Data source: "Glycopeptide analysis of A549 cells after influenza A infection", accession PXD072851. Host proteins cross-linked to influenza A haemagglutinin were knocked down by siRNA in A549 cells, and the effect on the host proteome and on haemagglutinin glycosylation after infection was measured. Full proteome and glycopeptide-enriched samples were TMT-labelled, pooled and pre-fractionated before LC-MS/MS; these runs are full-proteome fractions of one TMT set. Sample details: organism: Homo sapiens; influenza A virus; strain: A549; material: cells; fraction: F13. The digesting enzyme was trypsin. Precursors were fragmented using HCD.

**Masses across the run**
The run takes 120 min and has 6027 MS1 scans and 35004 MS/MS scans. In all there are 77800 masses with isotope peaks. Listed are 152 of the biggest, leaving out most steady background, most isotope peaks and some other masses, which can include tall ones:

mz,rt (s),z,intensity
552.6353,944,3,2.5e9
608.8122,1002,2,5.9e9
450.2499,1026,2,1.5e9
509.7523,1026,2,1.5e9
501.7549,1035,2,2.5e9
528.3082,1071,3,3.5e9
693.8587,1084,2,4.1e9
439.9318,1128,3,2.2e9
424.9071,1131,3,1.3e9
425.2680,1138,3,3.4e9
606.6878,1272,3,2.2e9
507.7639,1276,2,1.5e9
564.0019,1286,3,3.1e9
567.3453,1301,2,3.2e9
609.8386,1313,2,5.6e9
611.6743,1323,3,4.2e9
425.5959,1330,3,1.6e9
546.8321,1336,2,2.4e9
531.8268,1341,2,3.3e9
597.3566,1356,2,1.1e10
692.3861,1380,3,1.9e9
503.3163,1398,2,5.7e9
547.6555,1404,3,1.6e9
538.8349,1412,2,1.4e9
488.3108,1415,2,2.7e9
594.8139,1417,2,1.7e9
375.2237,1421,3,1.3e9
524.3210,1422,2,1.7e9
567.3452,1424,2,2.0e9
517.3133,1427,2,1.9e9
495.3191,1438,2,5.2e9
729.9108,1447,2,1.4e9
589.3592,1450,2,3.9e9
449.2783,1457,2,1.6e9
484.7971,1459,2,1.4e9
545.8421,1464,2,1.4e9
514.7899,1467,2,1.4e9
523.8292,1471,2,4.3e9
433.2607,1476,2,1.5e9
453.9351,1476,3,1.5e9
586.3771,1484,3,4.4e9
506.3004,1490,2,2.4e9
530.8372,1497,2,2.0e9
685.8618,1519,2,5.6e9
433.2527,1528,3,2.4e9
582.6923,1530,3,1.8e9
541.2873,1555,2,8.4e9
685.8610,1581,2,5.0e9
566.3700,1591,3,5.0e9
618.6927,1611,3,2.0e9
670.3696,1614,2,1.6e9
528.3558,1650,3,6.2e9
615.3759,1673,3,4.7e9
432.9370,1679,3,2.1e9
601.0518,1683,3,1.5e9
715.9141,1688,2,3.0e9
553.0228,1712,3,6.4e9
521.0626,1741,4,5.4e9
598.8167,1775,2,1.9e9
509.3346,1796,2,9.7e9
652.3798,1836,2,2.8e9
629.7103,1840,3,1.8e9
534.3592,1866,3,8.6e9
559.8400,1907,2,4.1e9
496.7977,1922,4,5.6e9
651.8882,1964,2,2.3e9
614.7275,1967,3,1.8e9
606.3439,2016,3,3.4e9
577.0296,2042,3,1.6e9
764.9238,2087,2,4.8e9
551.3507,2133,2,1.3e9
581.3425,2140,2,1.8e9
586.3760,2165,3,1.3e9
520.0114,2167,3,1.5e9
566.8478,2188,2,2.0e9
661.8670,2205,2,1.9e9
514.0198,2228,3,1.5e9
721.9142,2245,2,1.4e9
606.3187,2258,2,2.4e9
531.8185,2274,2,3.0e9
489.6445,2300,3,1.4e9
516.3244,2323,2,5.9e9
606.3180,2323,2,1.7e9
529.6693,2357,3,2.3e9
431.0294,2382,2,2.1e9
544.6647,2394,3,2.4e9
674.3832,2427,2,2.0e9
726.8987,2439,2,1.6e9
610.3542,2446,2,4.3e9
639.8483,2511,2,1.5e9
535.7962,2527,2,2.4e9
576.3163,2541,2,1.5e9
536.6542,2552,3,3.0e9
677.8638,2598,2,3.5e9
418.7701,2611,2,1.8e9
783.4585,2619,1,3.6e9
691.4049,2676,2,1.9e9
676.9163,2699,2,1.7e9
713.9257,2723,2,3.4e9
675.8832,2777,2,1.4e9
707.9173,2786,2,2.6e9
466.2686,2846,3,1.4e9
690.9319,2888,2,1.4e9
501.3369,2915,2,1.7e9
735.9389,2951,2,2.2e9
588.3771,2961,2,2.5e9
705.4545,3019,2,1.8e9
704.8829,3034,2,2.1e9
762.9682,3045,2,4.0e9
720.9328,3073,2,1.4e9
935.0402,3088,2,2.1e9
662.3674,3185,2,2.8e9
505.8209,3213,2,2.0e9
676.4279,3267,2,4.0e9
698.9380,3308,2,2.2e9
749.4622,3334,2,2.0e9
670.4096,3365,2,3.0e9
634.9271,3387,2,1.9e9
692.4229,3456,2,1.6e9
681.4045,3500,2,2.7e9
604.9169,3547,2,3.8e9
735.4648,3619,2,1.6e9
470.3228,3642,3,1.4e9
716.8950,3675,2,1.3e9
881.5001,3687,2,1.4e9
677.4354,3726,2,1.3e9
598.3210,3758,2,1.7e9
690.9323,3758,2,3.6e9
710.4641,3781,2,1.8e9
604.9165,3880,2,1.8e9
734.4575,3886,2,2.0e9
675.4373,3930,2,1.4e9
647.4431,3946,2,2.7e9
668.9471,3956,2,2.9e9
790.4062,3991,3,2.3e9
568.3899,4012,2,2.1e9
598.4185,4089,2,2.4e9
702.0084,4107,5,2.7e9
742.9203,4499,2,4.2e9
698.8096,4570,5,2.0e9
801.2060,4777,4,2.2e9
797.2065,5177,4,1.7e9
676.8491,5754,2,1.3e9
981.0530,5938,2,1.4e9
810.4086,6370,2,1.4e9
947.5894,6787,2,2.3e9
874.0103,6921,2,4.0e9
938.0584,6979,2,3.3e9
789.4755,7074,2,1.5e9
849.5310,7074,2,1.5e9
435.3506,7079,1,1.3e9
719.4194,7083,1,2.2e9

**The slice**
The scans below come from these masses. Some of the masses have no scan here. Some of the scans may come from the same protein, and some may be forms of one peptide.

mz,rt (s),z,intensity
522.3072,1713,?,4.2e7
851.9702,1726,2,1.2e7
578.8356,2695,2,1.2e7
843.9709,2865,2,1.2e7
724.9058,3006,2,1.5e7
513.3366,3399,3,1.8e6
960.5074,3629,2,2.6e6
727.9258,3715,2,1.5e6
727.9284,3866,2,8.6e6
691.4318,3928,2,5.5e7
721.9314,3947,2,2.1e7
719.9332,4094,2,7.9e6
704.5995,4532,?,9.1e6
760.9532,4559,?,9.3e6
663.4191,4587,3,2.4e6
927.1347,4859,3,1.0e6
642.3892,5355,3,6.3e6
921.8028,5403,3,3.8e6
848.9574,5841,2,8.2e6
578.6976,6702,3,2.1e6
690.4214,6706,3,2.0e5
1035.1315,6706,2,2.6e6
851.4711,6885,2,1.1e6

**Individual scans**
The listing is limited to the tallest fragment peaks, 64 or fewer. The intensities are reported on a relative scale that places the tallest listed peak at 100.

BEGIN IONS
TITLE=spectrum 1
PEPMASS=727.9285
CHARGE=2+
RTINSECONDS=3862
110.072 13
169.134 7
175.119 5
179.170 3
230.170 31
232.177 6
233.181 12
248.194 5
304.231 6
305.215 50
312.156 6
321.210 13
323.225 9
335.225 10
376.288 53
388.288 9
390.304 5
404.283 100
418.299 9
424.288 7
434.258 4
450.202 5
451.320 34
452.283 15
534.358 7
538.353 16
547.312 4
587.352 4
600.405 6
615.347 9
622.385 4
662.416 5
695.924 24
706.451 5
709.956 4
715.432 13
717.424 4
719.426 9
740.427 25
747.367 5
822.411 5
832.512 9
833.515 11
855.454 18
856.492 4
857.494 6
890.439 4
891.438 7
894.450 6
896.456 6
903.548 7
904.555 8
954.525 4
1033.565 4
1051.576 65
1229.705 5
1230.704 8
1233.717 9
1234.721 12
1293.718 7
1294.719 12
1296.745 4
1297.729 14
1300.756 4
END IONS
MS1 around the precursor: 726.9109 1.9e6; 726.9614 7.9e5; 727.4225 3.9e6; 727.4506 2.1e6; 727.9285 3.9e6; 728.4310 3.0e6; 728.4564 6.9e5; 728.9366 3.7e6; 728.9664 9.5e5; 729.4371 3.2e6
Likeliest peptide: [TMTpro]-VPVDW[Oxidation]SK[TMTpro], probability 90%
From: Plastin-3 (PLS3, P13797)
Annotated peaks: intact tag 305.215 | PVD internal 312.156 | a1 376.288 | b1 404.283 | y1 451.320 | y2 538.353 | b3 600.405 | b4 715.432 | y3 740.427 | y4 855.454 | y5 954.525 | y6-H2O 1033.565 | y6 1051.576

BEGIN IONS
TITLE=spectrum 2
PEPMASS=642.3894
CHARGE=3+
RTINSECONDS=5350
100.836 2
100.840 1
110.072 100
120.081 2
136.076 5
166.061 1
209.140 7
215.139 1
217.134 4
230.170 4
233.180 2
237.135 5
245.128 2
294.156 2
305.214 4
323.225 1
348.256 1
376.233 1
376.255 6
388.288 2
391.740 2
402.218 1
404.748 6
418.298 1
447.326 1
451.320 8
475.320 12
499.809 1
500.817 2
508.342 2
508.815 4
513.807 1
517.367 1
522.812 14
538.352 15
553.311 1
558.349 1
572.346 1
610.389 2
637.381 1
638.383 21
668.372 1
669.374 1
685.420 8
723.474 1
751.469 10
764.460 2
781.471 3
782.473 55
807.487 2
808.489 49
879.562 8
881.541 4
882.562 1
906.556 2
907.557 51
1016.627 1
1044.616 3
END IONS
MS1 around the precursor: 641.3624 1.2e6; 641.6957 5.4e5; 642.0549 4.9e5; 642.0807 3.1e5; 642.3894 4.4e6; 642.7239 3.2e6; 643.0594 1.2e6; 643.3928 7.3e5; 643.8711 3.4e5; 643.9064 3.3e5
Likeliest peptide: [TMTpro]-AVYIGVHVPFSK[TMTpro], probability 99%
From: Isoform 6 of Sodium bicarbonate cotransporter 3 (SLC4A7, Q9Y6M7-6) (or a close relative)
Annotated peaks: immonium H 110.072 | immonium F 120.081 | immonium Y 136.076 | VH-CO internal 209.140 | PF-CO internal 217.134 | VH internal 237.135 | PF internal 245.128 | GVH internal 294.156 | intact tag 305.214 | a1 348.256 | b1 376.255 | y4++ 391.740 | a2 447.326 | y1 451.320 | b2 475.320 | b7-H2O++ 513.807 | b7++ 522.812 | y2 538.352 | b8++ 572.346 | a3 610.389 | b3 638.383 | y3 685.420 | a4 723.474 | b4 751.469 | y4-H2O 764.460 | y4 782.473 | b5 808.489 | a6 879.562 | y5 881.541 | b6 907.557 | a7 1016.627 | b7 1044.616

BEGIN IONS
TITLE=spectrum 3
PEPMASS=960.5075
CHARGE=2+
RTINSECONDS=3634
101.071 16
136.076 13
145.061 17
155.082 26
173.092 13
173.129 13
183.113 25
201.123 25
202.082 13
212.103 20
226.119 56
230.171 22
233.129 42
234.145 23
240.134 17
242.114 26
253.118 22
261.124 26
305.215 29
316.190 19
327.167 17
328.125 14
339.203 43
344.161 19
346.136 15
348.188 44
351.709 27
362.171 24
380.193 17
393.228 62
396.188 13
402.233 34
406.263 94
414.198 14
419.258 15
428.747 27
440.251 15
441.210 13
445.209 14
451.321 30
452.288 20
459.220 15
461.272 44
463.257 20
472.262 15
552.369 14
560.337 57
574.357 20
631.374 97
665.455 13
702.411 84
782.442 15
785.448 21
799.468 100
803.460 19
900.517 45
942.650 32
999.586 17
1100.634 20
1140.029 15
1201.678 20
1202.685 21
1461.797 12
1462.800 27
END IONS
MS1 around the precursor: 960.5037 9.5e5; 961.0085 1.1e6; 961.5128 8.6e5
Likeliest peptide: unassigned

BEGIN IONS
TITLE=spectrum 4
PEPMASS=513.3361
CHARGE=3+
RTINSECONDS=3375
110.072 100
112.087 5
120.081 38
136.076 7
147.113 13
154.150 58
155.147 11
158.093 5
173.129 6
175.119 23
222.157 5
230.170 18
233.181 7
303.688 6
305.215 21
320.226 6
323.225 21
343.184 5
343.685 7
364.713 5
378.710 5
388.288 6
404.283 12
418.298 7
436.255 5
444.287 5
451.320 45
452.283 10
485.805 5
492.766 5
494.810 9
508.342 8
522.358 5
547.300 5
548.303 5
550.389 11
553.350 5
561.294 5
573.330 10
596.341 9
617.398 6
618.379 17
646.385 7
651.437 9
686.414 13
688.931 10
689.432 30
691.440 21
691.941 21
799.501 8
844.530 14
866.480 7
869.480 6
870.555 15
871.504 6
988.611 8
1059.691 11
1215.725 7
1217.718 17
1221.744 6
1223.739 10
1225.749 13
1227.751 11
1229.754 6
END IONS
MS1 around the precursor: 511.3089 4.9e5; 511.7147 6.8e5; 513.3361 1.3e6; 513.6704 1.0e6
Likeliest peptide: [TMTpro]-RELLATVK[TMTpro], probability 90%
From: Alanine--tRNA ligase, mitochondrial (AARS2, Q5JTZ9)
Annotated peaks: immonium R-NH3 112.087 | intact tag 305.215 | b5++ 444.287 | y1 451.320 | b6-H2O++ 485.805 | b6++ 494.810 | y2 550.389 | b2-NH3 573.330 | y3 651.437 | b3-NH3 686.414 | b4-NH3 799.501 | b6 988.611

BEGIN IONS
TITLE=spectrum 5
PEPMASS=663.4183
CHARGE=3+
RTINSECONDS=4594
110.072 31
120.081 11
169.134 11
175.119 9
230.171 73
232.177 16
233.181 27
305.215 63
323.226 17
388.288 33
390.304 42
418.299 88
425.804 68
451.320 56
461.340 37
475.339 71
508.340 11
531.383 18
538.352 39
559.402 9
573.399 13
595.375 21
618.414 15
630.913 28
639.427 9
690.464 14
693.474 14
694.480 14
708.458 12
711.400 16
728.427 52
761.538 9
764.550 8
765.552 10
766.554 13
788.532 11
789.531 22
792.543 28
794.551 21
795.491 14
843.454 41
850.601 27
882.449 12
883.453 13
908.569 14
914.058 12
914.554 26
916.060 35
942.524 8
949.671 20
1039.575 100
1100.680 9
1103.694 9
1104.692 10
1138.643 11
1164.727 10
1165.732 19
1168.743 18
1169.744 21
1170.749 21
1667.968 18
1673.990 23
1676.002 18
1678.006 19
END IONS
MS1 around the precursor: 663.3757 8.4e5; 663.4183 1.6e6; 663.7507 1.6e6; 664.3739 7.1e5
Likeliest peptide: [TMTpro]-IK[TMTpro]VPVDW[Trp->Kynurenin]SK[TMTpro], probability 90%
From: Plastin-3 (PLS3, P13797)
Annotated peaks: intact tag 305.215 | a1 390.304 | b1 418.299 | b2++ 425.804 | y1 451.320 | b3++ 475.339 | y2 538.352 | b5++ 573.399 | b6++ 630.913 | y3-NH3 711.400 | y3 728.427 | y4 843.454 | b2 850.601 | y5 942.524 | b3 949.671 | y6 1039.575 | y7 1138.643

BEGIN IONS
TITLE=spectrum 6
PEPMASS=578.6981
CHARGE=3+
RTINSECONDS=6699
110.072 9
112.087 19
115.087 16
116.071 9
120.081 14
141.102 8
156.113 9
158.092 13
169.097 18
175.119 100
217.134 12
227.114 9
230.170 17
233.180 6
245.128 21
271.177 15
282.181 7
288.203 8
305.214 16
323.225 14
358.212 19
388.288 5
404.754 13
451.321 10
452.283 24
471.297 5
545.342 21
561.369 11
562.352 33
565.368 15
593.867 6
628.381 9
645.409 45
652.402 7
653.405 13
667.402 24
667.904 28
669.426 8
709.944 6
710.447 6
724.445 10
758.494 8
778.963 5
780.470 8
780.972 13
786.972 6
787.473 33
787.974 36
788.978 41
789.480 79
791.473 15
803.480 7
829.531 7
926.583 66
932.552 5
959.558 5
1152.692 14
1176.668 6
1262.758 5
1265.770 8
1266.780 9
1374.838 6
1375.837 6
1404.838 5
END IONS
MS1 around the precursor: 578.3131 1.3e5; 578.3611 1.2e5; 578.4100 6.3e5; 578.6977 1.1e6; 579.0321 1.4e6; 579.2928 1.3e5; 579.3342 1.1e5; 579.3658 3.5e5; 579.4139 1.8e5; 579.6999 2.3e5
Likeliest peptide: [TMTpro]-FLSRPALPFILR, probability 99%
From: E3 ubiquitin-protein ligase UBR4 (UBR4, Q5T4S7)
Annotated peaks: immonium R-NH3 112.087 | immonium F 120.081 | PA-CO internal 141.102 | y1-NH3 158.092 | PA internal 169.097 | y1 175.119 | PF-CO internal 217.134 | PF internal 245.128 | y2-NH3 271.177 | PAL internal 282.181 | y2 288.203 | intact tag 305.214 | LPF internal 358.212 | b4++ 404.754 | b1 452.283 | LPFI internal 471.297 | b7++ 545.342 | b2 565.368 | b8++ 593.867 | y5-NH3 628.381 | y5 645.409 | b3 652.402 | b9++ 667.402 | b9++ 13C 667.904 | y6 758.494 | b4-NH3 791.473 | y7 829.531 | y8 926.583 | b6-NH3 959.558 | y10-NH3 1152.692 | y11-NH3 1265.770 | y11-NH3 13C 1266.780

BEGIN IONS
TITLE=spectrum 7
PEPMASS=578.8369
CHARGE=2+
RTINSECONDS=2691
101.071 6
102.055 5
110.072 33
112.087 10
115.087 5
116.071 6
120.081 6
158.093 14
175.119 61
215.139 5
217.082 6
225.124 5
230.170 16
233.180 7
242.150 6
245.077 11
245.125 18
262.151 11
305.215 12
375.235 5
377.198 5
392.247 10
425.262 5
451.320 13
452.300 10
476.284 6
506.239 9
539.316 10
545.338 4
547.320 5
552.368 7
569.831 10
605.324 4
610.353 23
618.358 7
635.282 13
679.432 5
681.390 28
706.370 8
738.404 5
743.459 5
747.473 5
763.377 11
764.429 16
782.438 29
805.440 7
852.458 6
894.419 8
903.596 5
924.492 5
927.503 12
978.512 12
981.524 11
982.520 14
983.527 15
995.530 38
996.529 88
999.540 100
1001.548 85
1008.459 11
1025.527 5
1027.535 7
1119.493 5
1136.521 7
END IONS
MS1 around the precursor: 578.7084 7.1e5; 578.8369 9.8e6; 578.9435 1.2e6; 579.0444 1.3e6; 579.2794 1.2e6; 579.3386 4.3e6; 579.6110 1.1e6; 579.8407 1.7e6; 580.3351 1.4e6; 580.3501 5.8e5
Likeliest peptide: [TMTpro]-SFAATISR, probability 99%
From: E3 ubiquitin-protein ligase UBR4 (UBR4, Q5T4S7)
Annotated peaks: immonium R-NH3 112.087 | immonium F 120.081 | y1-NH3 158.093 | y1 175.119 | y2-NH3 245.125 | y2 262.151 | intact tag 305.215 | y3 375.235 | b1 392.247 | y4 476.284 | b2 539.316 | y5 547.320 | prec-H2O++ 569.831 | b3 610.353 | y6 618.358 | b4 681.390 | b5-H2O 764.429 | b5 782.438

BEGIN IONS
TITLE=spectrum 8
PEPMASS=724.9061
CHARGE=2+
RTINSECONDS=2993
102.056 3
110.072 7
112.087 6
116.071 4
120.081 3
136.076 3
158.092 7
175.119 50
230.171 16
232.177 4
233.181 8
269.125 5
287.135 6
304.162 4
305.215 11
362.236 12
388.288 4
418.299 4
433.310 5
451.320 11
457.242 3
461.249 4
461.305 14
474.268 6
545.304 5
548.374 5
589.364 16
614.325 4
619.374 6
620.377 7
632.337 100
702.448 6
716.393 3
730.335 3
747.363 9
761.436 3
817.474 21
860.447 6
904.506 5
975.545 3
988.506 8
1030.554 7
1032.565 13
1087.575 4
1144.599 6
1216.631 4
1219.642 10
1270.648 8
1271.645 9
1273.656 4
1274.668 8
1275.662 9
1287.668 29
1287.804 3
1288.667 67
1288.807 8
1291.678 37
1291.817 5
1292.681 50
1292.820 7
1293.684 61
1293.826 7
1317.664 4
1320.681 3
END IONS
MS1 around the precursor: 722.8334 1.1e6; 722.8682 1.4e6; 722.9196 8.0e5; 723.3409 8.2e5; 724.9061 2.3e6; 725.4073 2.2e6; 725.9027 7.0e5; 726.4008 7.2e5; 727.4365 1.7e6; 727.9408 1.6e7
Likeliest peptide: [TMTpro]-GVQLDSAGLER, probability 99%
From: Alanine--tRNA ligase, mitochondrial (AARS2, Q5JTZ9)
Annotated peaks: immonium E 102.056 | immonium R-NH3 112.087 | y1-NH3 158.092 | y1 175.119 | y2-NH3 287.135 | y2 304.162 | intact tag 305.215 | b1 362.236 | a2 433.310 | y4-NH3 457.242 | b2 461.305 | y4 474.268 | y5 545.304 | b3 589.364 | y6-H2O 614.325 | y6 632.337 | b4 702.448 | prec-NH3++ 716.393 | y7-NH3 730.335 | y7 747.363 | b5 817.474 | y8 860.447 | b6 904.506 | b7 975.545 | y9 988.506 | b8 1032.565 | y10 1087.575

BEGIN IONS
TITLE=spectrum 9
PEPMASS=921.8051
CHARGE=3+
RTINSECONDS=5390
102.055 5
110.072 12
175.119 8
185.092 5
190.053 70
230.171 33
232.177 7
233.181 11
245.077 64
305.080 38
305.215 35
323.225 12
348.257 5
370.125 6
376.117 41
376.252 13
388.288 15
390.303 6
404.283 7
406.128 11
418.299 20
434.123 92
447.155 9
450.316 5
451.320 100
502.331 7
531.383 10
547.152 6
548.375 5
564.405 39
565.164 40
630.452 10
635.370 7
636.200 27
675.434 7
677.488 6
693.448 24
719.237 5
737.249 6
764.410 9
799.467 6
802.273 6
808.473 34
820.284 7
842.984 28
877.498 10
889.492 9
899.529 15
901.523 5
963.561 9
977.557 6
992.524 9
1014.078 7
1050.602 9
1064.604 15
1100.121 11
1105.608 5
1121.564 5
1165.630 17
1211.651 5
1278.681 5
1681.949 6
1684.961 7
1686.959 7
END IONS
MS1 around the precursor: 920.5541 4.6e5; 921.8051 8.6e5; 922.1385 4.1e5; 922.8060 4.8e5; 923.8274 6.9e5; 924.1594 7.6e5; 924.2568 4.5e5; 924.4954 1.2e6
Likeliest peptide: [Acetyl]-M[Oxidation]DEMATTQISK[TMTpro]DELDELK[TMTpro], probability 99%
From: Plastin-3 (PLS3, P13797)
Annotated peaks: immonium E 102.055 | b1 190.053 | DE internal 245.077 | b2 305.080 | intact tag 305.215 | b3-CH4SO 370.125 | DEM internal 376.117 | a3 406.128 | b3 434.123 | DEMA internal 447.155 | y1 451.320 | b4-H2O 547.152 | y2 564.405 | b4 565.164 | SK[TMTpro]D internal 635.370 | b5 636.200 | y3-H2O 675.434 | y3 693.448 | b6-H2O 719.237 | b6 737.249 | SK[TMTpro]DE internal 764.410 | y8++ 799.467 | y4 808.473 | b7-H2O 820.284 | y9++ 842.984 | y10++ 899.529 | y11++ 963.561 | y12++ 1014.078 | y6 1050.602 | y13++ 1064.604 | y14++ 1100.121 | y7 1165.630 | y17-H2O++ 1278.681 | y9 1684.961

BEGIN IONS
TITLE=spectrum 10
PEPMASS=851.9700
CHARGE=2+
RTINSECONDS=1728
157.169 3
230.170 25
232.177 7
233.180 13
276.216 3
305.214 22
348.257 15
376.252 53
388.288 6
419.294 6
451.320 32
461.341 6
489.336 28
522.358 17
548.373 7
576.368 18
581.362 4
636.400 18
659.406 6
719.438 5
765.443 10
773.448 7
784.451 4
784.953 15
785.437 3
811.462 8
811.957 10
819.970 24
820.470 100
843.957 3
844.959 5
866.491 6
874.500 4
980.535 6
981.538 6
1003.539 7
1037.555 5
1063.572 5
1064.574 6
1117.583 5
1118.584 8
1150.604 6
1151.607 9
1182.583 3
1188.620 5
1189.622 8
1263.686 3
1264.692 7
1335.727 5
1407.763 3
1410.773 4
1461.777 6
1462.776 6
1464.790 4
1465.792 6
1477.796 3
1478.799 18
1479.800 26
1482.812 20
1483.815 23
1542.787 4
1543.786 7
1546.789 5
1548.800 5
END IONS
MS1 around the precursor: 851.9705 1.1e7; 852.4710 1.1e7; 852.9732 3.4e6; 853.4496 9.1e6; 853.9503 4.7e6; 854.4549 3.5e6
Likeliest peptide: [TMTpro]-ALSM[Oxidation]NTENAK[TMTpro], probability 99%
From: Isoform 6 of Sodium bicarbonate cotransporter 3 (SLC4A7, Q9Y6M7-6) (or a close relative)
Annotated peaks: intact tag 305.214 | a1 348.257 | b1 376.252 | y1 451.320 | a2 461.341 | b2 489.336 | y2 522.358 | a3 548.373 | b3 576.368 | y3 636.400 | b4-CH4SO 659.406 | y4 765.443 | b5-CH4SO 773.448 | prec-CH4SO++ 819.970 | y5 866.491 | b6-CH4SO 874.500 | y6 980.535 | y6 13C 981.538 | b7-CH4SO 1003.539 | y7-CH4SO 1063.572 | y7-CH4SO 13C 1064.574 | b8-CH4SO 1117.583 | y8-CH4SO 1150.604 | b9-CH4SO 1188.620 | y9-CH4SO 1263.686

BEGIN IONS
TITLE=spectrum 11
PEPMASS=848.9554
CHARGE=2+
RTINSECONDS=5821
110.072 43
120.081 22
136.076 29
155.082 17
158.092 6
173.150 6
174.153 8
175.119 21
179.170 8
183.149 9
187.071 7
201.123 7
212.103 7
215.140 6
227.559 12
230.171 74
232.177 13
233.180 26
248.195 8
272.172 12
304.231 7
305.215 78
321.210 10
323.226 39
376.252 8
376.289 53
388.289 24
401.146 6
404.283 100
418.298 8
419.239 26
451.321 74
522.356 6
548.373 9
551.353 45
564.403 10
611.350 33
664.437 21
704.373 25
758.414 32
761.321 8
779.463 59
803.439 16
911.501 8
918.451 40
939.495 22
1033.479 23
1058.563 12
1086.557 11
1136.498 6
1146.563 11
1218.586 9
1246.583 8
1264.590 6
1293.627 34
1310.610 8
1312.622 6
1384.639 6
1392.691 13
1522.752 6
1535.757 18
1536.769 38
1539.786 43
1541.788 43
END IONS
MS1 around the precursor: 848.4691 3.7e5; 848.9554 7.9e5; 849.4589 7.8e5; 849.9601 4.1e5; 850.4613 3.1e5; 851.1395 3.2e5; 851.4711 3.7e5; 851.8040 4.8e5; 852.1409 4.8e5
Likeliest peptide: [TMTpro]-VFLDC[Carbamidomethyl]FC[Carbamidomethyl]K[TMTpro], probability 99%
From: E3 ubiquitin-protein ligase UBR4 (UBR4, Q5T4S7)
Annotated peaks: immonium F 120.081 | intact tag 305.215 | a1 376.289 | b1 404.283 | y1 451.321 | b2 551.353 | y2 611.350 | b3 664.437 | y3 758.414 | b4 779.463 | a5 911.501 | y4 918.451 | b5 939.495 | y5 1033.479 | a6 1058.563 | b6 1086.557 | y6 1146.563 | b7 1246.583 | y7 1293.627

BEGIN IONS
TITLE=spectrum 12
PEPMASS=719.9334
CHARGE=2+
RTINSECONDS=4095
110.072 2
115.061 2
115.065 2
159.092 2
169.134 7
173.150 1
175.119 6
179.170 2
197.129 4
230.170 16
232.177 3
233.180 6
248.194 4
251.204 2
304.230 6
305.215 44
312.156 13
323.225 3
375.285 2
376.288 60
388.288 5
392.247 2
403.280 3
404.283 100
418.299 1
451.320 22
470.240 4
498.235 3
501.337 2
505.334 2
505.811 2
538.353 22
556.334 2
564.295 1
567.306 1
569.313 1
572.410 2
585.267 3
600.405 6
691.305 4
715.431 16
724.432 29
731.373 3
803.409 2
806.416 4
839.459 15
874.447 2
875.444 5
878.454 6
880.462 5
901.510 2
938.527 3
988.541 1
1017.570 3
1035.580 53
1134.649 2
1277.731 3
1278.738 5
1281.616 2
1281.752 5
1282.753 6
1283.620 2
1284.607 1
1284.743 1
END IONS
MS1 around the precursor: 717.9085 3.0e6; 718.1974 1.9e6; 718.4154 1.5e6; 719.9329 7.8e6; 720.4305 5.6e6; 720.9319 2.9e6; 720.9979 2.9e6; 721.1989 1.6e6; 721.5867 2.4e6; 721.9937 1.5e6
Relative to scan 1, this peptide measures about 15.99 Da lighter. Shared peaks include scan 1's b1, b3, b4, y1 and y2. Moved by the same mass: scan 1's y3 to 724.432, y4 to 839.459, y5 to 938.527, y6 to 1035.580.
Likeliest peptide: [TMTpro]-VPVDWSK[TMTpro], probability 99%
From: Plastin-3 (PLS3, P13797)
Annotated peaks: immonium W 159.092 | PV-CO internal 169.134 | PV internal 197.129 | intact tag 305.215 | PVD internal 312.156 | a1 376.288 | b1 404.283 | y1 451.320 | PVDW internal 498.235 | b2 501.337 | y2 538.353 | a3 572.410 | PVDWS internal 585.267 | b3 600.405 | b4 715.431 | y3 724.432 | y4 839.459 | b5 901.510 | y5 938.527 | b6 988.541 | y6-H2O 1017.570 | y6 1035.580

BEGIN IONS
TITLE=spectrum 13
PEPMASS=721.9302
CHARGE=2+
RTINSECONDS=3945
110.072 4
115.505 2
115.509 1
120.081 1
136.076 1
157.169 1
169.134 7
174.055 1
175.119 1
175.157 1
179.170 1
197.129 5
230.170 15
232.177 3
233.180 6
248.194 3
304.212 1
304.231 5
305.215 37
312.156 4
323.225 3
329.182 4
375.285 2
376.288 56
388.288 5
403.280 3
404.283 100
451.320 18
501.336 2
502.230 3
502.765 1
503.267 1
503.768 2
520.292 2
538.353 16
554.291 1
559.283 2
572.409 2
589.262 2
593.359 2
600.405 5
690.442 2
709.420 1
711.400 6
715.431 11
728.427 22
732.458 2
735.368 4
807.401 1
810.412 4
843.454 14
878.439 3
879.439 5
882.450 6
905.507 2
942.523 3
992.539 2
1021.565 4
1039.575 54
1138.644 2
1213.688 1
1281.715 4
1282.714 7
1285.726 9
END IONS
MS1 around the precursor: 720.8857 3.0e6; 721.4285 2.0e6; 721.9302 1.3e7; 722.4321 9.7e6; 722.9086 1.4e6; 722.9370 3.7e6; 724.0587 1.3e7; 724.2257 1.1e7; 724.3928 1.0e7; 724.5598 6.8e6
Against scan 12, this peptide measures about 3.99 Da heavier. Shared peaks include that scan's b1, b2, b3, b4, y1 and y2. Moved by the same mass: that scan's b5 to 905.507, b6 to 992.539, y3 to 728.427, y4 to 843.454, y5 to 942.523.
Likeliest peptide: [TMTpro]-VPVDW[Trp->Kynurenin]SK[TMTpro], probability 90%
From: Plastin-3 (PLS3, P13797)
Annotated peaks: PV-CO internal 169.134 | PV internal 197.129 | intact tag 305.215 | PVD internal 312.156 | a1 376.288 | b1 404.283 | y1 451.320 | b2 501.336 | PVDW[Trp->Kynurenin] internal 502.230 | y6++ 520.292 | y2 538.353 | a3 572.409 | PVDW[Trp->Kynurenin]S internal 589.262 | b3 600.405 | y3-NH3 711.400 | b4 715.431 | y3 728.427 | y4 843.454 | b5 905.507 | y5 942.523 | b6 992.539 | y6-H2O 1021.565 | y6 1039.575

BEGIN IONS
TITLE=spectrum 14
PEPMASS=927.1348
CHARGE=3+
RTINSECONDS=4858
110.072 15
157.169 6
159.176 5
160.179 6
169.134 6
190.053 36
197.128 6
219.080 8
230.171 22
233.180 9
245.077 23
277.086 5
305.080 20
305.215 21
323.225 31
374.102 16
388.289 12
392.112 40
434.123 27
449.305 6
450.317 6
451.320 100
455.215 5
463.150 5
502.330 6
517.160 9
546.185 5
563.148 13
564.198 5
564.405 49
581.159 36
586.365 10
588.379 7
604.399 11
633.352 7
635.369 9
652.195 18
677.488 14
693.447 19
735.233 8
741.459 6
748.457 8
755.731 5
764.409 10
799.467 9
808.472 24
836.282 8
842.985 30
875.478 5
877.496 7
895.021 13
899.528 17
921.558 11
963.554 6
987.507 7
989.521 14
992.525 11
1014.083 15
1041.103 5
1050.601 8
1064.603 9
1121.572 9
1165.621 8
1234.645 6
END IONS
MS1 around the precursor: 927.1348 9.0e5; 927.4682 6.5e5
Compared with scan 9, this peptide measures about 15.99 Da heavier. Recurring here: scan 9's y6, y7, y8++, y9++, y10++, y11++, y12++ and y13++. Shifted by that mass: scan 9's b4 to 581.159, b5 to 652.195.
Likeliest peptide: [Acetyl]-M[Oxidation]DEM[Oxidation]ATTQISK[TMTpro]DELDELK[TMTpro], probability 99%
From: Plastin-3 (PLS3, P13797)
Annotated peaks: b1 190.053 | M[Oxidation]A internal 219.080 | DE internal 245.077 | a2 277.086 | b2 305.080 | intact tag 305.215 | DEM[Oxidation]-H2O internal 374.102 | DEM[Oxidation] internal 392.112 | b3 434.123 | y1 451.320 | DEM[Oxidation]A internal 463.150 | b4-CH4SO 517.160 | b4-H2O 563.148 | y2 564.405 | b4 581.159 | SK[TMTpro]D internal 635.369 | b5 652.195 | y3 693.447 | b6-H2O 735.233 | ISK[TMTpro]D internal 748.457 | SK[TMTpro]DE internal 764.409 | y8++ 799.467 | y4 808.472 | b7-H2O 836.282 | y9++ 842.985 | y10++ 899.528 | y5 921.558 | y11++ 963.554 | y12++ 1014.083 | y6 1050.601 | y13++ 1064.603 | y7 1165.621

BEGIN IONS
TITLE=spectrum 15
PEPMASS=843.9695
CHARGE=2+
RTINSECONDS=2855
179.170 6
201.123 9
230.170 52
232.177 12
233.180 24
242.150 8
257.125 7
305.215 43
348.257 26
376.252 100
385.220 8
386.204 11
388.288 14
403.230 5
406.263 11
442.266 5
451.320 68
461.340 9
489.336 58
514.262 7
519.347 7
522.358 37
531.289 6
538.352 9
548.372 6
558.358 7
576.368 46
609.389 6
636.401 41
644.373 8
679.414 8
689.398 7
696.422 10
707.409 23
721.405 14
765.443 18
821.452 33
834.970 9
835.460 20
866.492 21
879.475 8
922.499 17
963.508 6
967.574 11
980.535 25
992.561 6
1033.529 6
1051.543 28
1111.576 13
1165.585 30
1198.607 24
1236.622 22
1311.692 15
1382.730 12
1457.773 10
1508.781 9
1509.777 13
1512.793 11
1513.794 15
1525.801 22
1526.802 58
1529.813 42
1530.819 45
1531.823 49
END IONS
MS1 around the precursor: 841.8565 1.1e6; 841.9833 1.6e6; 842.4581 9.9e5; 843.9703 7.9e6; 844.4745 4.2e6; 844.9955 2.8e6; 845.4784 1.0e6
Relative to scan 10, this peptide measures about 16.00 Da lighter. Shared peaks include that scan's b2, b3, y1, y2, y3, y4, y5 and y6.
Likeliest peptide: [TMTpro]-ALSMNTENAK[TMTpro], probability 99%
From: Isoform 6 of Sodium bicarbonate cotransporter 3 (SLC4A7, Q9Y6M7-6) (or a close relative)
Annotated peaks: LS internal 201.123 | intact tag 305.215 | a1 348.257 | b1 376.252 | y1 451.320 | a2 461.340 | b2 489.336 | y2 522.358 | a3 548.372 | b3-H2O 558.358 | b3 576.368 | y3 636.401 | a4 679.414 | b4-H2O 689.398 | b4 707.409 | y4 765.443 | b5 821.452 | prec-H2O++ 834.970 | prec-NH3++ 835.460 | y5 866.492 | b6 922.499 | y6-NH3 963.508 | y6 980.535 | b7-H2O 1033.529 | b7 1051.543 | y7 1111.576 | b8 1165.585 | y8 1198.607 | b9 1236.622 | y9 1311.692
Likely co-fragmented peptide: [TMTpro]-TISDGTISASK[TMTpro]/2 at m/z 844.49, with b2 519.347 | y2 538.352 | y3 609.389 | y4 696.422 | b4 721.405 | b6 879.475 | y7 967.574 | b7 992.561

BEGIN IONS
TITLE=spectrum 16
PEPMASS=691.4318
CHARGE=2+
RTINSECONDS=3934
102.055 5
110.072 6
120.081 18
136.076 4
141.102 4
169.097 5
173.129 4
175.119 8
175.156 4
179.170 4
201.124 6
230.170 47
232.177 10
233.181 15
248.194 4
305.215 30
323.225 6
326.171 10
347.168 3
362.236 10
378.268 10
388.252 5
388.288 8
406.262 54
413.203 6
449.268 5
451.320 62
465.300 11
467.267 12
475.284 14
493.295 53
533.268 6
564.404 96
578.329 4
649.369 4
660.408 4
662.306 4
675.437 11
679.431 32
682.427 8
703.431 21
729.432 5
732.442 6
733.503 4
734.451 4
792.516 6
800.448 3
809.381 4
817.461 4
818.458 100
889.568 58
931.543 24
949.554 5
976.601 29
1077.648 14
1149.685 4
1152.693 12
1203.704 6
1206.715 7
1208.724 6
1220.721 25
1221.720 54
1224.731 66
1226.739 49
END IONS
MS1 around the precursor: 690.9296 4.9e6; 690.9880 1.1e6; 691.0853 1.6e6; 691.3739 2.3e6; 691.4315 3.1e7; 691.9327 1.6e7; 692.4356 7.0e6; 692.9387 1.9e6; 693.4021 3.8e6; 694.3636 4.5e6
Likeliest peptide: [TMTpro]-TSPLDLK[TMTpro], probability 99%
From: E3 ubiquitin-protein ligase UBR4 (UBR4, Q5T4S7)
Annotated peaks: intact tag 305.215 | PLD internal 326.171 | a1 378.268 | y4-NH3++ 388.252 | b1 406.262 | SPLD internal 413.203 | y1 451.320 | a2 465.300 | b2-H2O 475.284 | b2 493.295 | y2 564.404 | a4 675.437 | y3 679.431 | prec-H2O++ 682.427 | b4 703.431 | y4 792.516 | b5-H2O 800.448 | b5 818.458 | y5 889.568 | b6 931.543 | y6 976.601

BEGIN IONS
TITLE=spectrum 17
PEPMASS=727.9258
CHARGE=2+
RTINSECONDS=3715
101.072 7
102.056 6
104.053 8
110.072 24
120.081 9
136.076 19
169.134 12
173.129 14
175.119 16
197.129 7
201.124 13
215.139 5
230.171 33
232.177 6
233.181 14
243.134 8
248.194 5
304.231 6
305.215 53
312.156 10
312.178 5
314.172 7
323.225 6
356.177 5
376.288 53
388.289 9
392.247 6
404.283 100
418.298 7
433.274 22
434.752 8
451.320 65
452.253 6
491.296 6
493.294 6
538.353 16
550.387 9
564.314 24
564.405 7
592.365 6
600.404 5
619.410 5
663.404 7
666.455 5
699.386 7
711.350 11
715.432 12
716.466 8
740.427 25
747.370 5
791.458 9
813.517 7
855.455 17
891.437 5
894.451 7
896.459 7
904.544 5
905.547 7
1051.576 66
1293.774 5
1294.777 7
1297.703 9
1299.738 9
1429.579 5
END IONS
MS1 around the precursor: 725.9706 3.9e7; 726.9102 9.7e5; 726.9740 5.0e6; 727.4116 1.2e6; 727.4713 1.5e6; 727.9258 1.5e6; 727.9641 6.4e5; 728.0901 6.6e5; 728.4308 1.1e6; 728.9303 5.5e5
The same precursor as scan 1, but 2 min earlier. The peaks in common include scan 1's b1, b3, b4, y1, y2, y3, y4 and y6.
Likeliest peptide: [TMTpro]-VPVDW[Oxidation]SK[TMTpro], probability 90%
From: Plastin-3 (PLS3, P13797)
Annotated peaks: intact tag 305.215 | PVD internal 312.156 | a1 376.288 | b1 404.283 | y1 451.320 | y2 538.353 | b3 600.404 | b4 715.432 | y3 740.427 | y4 855.455 | y6 1051.576

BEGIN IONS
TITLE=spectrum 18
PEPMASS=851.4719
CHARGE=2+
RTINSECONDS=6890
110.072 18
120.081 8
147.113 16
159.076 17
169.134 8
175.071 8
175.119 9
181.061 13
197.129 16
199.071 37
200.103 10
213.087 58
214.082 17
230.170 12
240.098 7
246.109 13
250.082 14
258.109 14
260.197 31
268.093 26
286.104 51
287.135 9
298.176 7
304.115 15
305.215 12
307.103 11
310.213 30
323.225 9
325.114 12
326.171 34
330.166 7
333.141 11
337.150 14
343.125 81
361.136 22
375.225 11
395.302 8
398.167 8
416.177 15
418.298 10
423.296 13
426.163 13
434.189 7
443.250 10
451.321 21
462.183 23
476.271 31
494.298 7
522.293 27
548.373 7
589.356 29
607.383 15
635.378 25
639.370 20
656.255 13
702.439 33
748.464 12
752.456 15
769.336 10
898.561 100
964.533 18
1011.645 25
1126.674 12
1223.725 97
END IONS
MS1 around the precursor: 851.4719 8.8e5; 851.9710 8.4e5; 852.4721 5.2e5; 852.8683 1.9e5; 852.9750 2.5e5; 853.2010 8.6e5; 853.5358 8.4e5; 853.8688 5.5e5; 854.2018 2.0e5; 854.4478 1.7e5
Likeliest peptide: none found

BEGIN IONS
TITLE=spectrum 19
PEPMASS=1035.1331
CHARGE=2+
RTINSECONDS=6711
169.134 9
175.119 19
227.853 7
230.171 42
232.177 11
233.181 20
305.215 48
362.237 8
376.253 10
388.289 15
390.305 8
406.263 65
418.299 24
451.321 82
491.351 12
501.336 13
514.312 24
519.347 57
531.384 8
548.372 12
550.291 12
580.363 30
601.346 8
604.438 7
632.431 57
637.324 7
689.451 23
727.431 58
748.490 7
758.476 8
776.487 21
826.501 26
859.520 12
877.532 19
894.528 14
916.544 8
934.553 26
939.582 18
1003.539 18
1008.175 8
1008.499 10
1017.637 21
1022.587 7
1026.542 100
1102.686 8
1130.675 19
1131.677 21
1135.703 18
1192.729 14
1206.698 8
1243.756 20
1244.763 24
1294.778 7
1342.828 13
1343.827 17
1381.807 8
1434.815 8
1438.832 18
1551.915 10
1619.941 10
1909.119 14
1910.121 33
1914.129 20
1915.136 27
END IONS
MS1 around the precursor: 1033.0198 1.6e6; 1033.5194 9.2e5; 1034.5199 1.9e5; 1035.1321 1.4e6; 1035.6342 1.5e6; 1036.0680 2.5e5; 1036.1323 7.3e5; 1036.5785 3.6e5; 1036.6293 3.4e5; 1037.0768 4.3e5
Likeliest peptide: [TMTpro]-TILGSTGPVLVFEK[TMTpro], probability 99%
From: Isoform 6 of Sodium bicarbonate cotransporter 3 (SLC4A7, Q9Y6M7-6) (or a close relative)
Annotated peaks: intact tag 305.215 | b1 406.263 | y1 451.321 | a2 491.351 | b2-H2O 501.336 | b2 519.347 | y2 580.363 | a3 604.438 | b3 632.431 | b4 689.451 | y3 727.431 | a5 748.490 | b5-H2O 758.476 | b5 776.487 | y4 826.501 | b6-H2O 859.520 | b6 877.532 | b7-H2O 916.544 | b7 934.553 | y5 939.582 | a9 1102.686 | b9 1130.675 | b9 13C 1131.677 | y7 1135.703 | y8 1192.729 | b10 1243.756 | b10 13C 1244.763 | b11 1342.828 | b11 13C 1343.827

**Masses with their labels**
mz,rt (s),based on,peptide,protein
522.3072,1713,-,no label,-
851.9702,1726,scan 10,[TMTpro]-ALSM[Oxidation]NTENAK[TMTpro],SLC4A7 (or a close relative)
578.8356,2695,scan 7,[TMTpro]-SFAATISR,UBR4
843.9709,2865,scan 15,[TMTpro]-ALSMNTENAK[TMTpro],SLC4A7 (or a close relative)
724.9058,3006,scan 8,[TMTpro]-GVQLDSAGLER,AARS2
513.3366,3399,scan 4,[TMTpro]-RELLATVK[TMTpro],AARS2
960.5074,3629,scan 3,no label,-
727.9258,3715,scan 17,[TMTpro]-VPVDW[Oxidation]SK[TMTpro],PLS3
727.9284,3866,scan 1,[TMTpro]-VPVDW[Oxidation]SK[TMTpro],PLS3
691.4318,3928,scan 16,[TMTpro]-TSPLDLK[TMTpro],UBR4
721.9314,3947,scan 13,[TMTpro]-VPVDW[Trp->Kynurenin]SK[TMTpro],PLS3
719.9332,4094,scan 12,[TMTpro]-VPVDWSK[TMTpro],PLS3
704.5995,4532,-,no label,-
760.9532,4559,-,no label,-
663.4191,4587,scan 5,[TMTpro]-IK[TMTpro]VPVDW[Trp->Kynurenin]SK[TMTpro],PLS3
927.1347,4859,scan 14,[Acetyl]-M[Oxidation]DEM[Oxidation]ATTQISK[TMTpro]DELDELK[TMTpro],PLS3
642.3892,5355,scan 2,[TMTpro]-AVYIGVHVPFSK[TMTpro],SLC4A7 (or a close relative)
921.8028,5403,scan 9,[Acetyl]-M[Oxidation]DEMATTQISK[TMTpro]DELDELK[TMTpro],PLS3
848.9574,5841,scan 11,[TMTpro]-VFLDC[Carbamidomethyl]FC[Carbamidomethyl]K[TMTpro],UBR4
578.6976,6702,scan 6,[TMTpro]-FLSRPALPFILR,UBR4
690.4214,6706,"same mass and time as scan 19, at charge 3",[TMTpro]-TILGSTGPVLVFEK[TMTpro],SLC4A7 (or a close relative)
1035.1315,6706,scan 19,[TMTpro]-TILGSTGPVLVFEK[TMTpro],SLC4A7 (or a close relative)
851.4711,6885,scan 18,no label,-

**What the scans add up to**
- Scans 1, 5, 9, 12, 13, 14 and 17: 3 peptides of Plastin-3 (PLS3, P13797). These scans cover residues 1-18 and 436-444 of its 630 residues.
- Scans 2, 10, 15 and 19: 3 peptides of Isoform 6 of Sodium bicarbonate cotransporter 3 (SLC4A7, Q9Y6M7-6). These scans cover residues 47-58, 544-557 and 1089-1098 of its 1131 residues. Each could also come from a close relative.
- Scans 4 and 8: 2 peptides of Alanine--tRNA ligase, mitochondrial (AARS2, Q5JTZ9). These scans cover residues 461-471 and 842-849 of its 985 residues.
- Scans 6, 7, 11 and 16: 4 peptides of E3 ubiquitin-protein ligase UBR4 (UBR4, Q5T4S7). These scans cover residues 2131-2138, 4116-4122, 4657-4664 and 4713-4724 of its 5183 residues.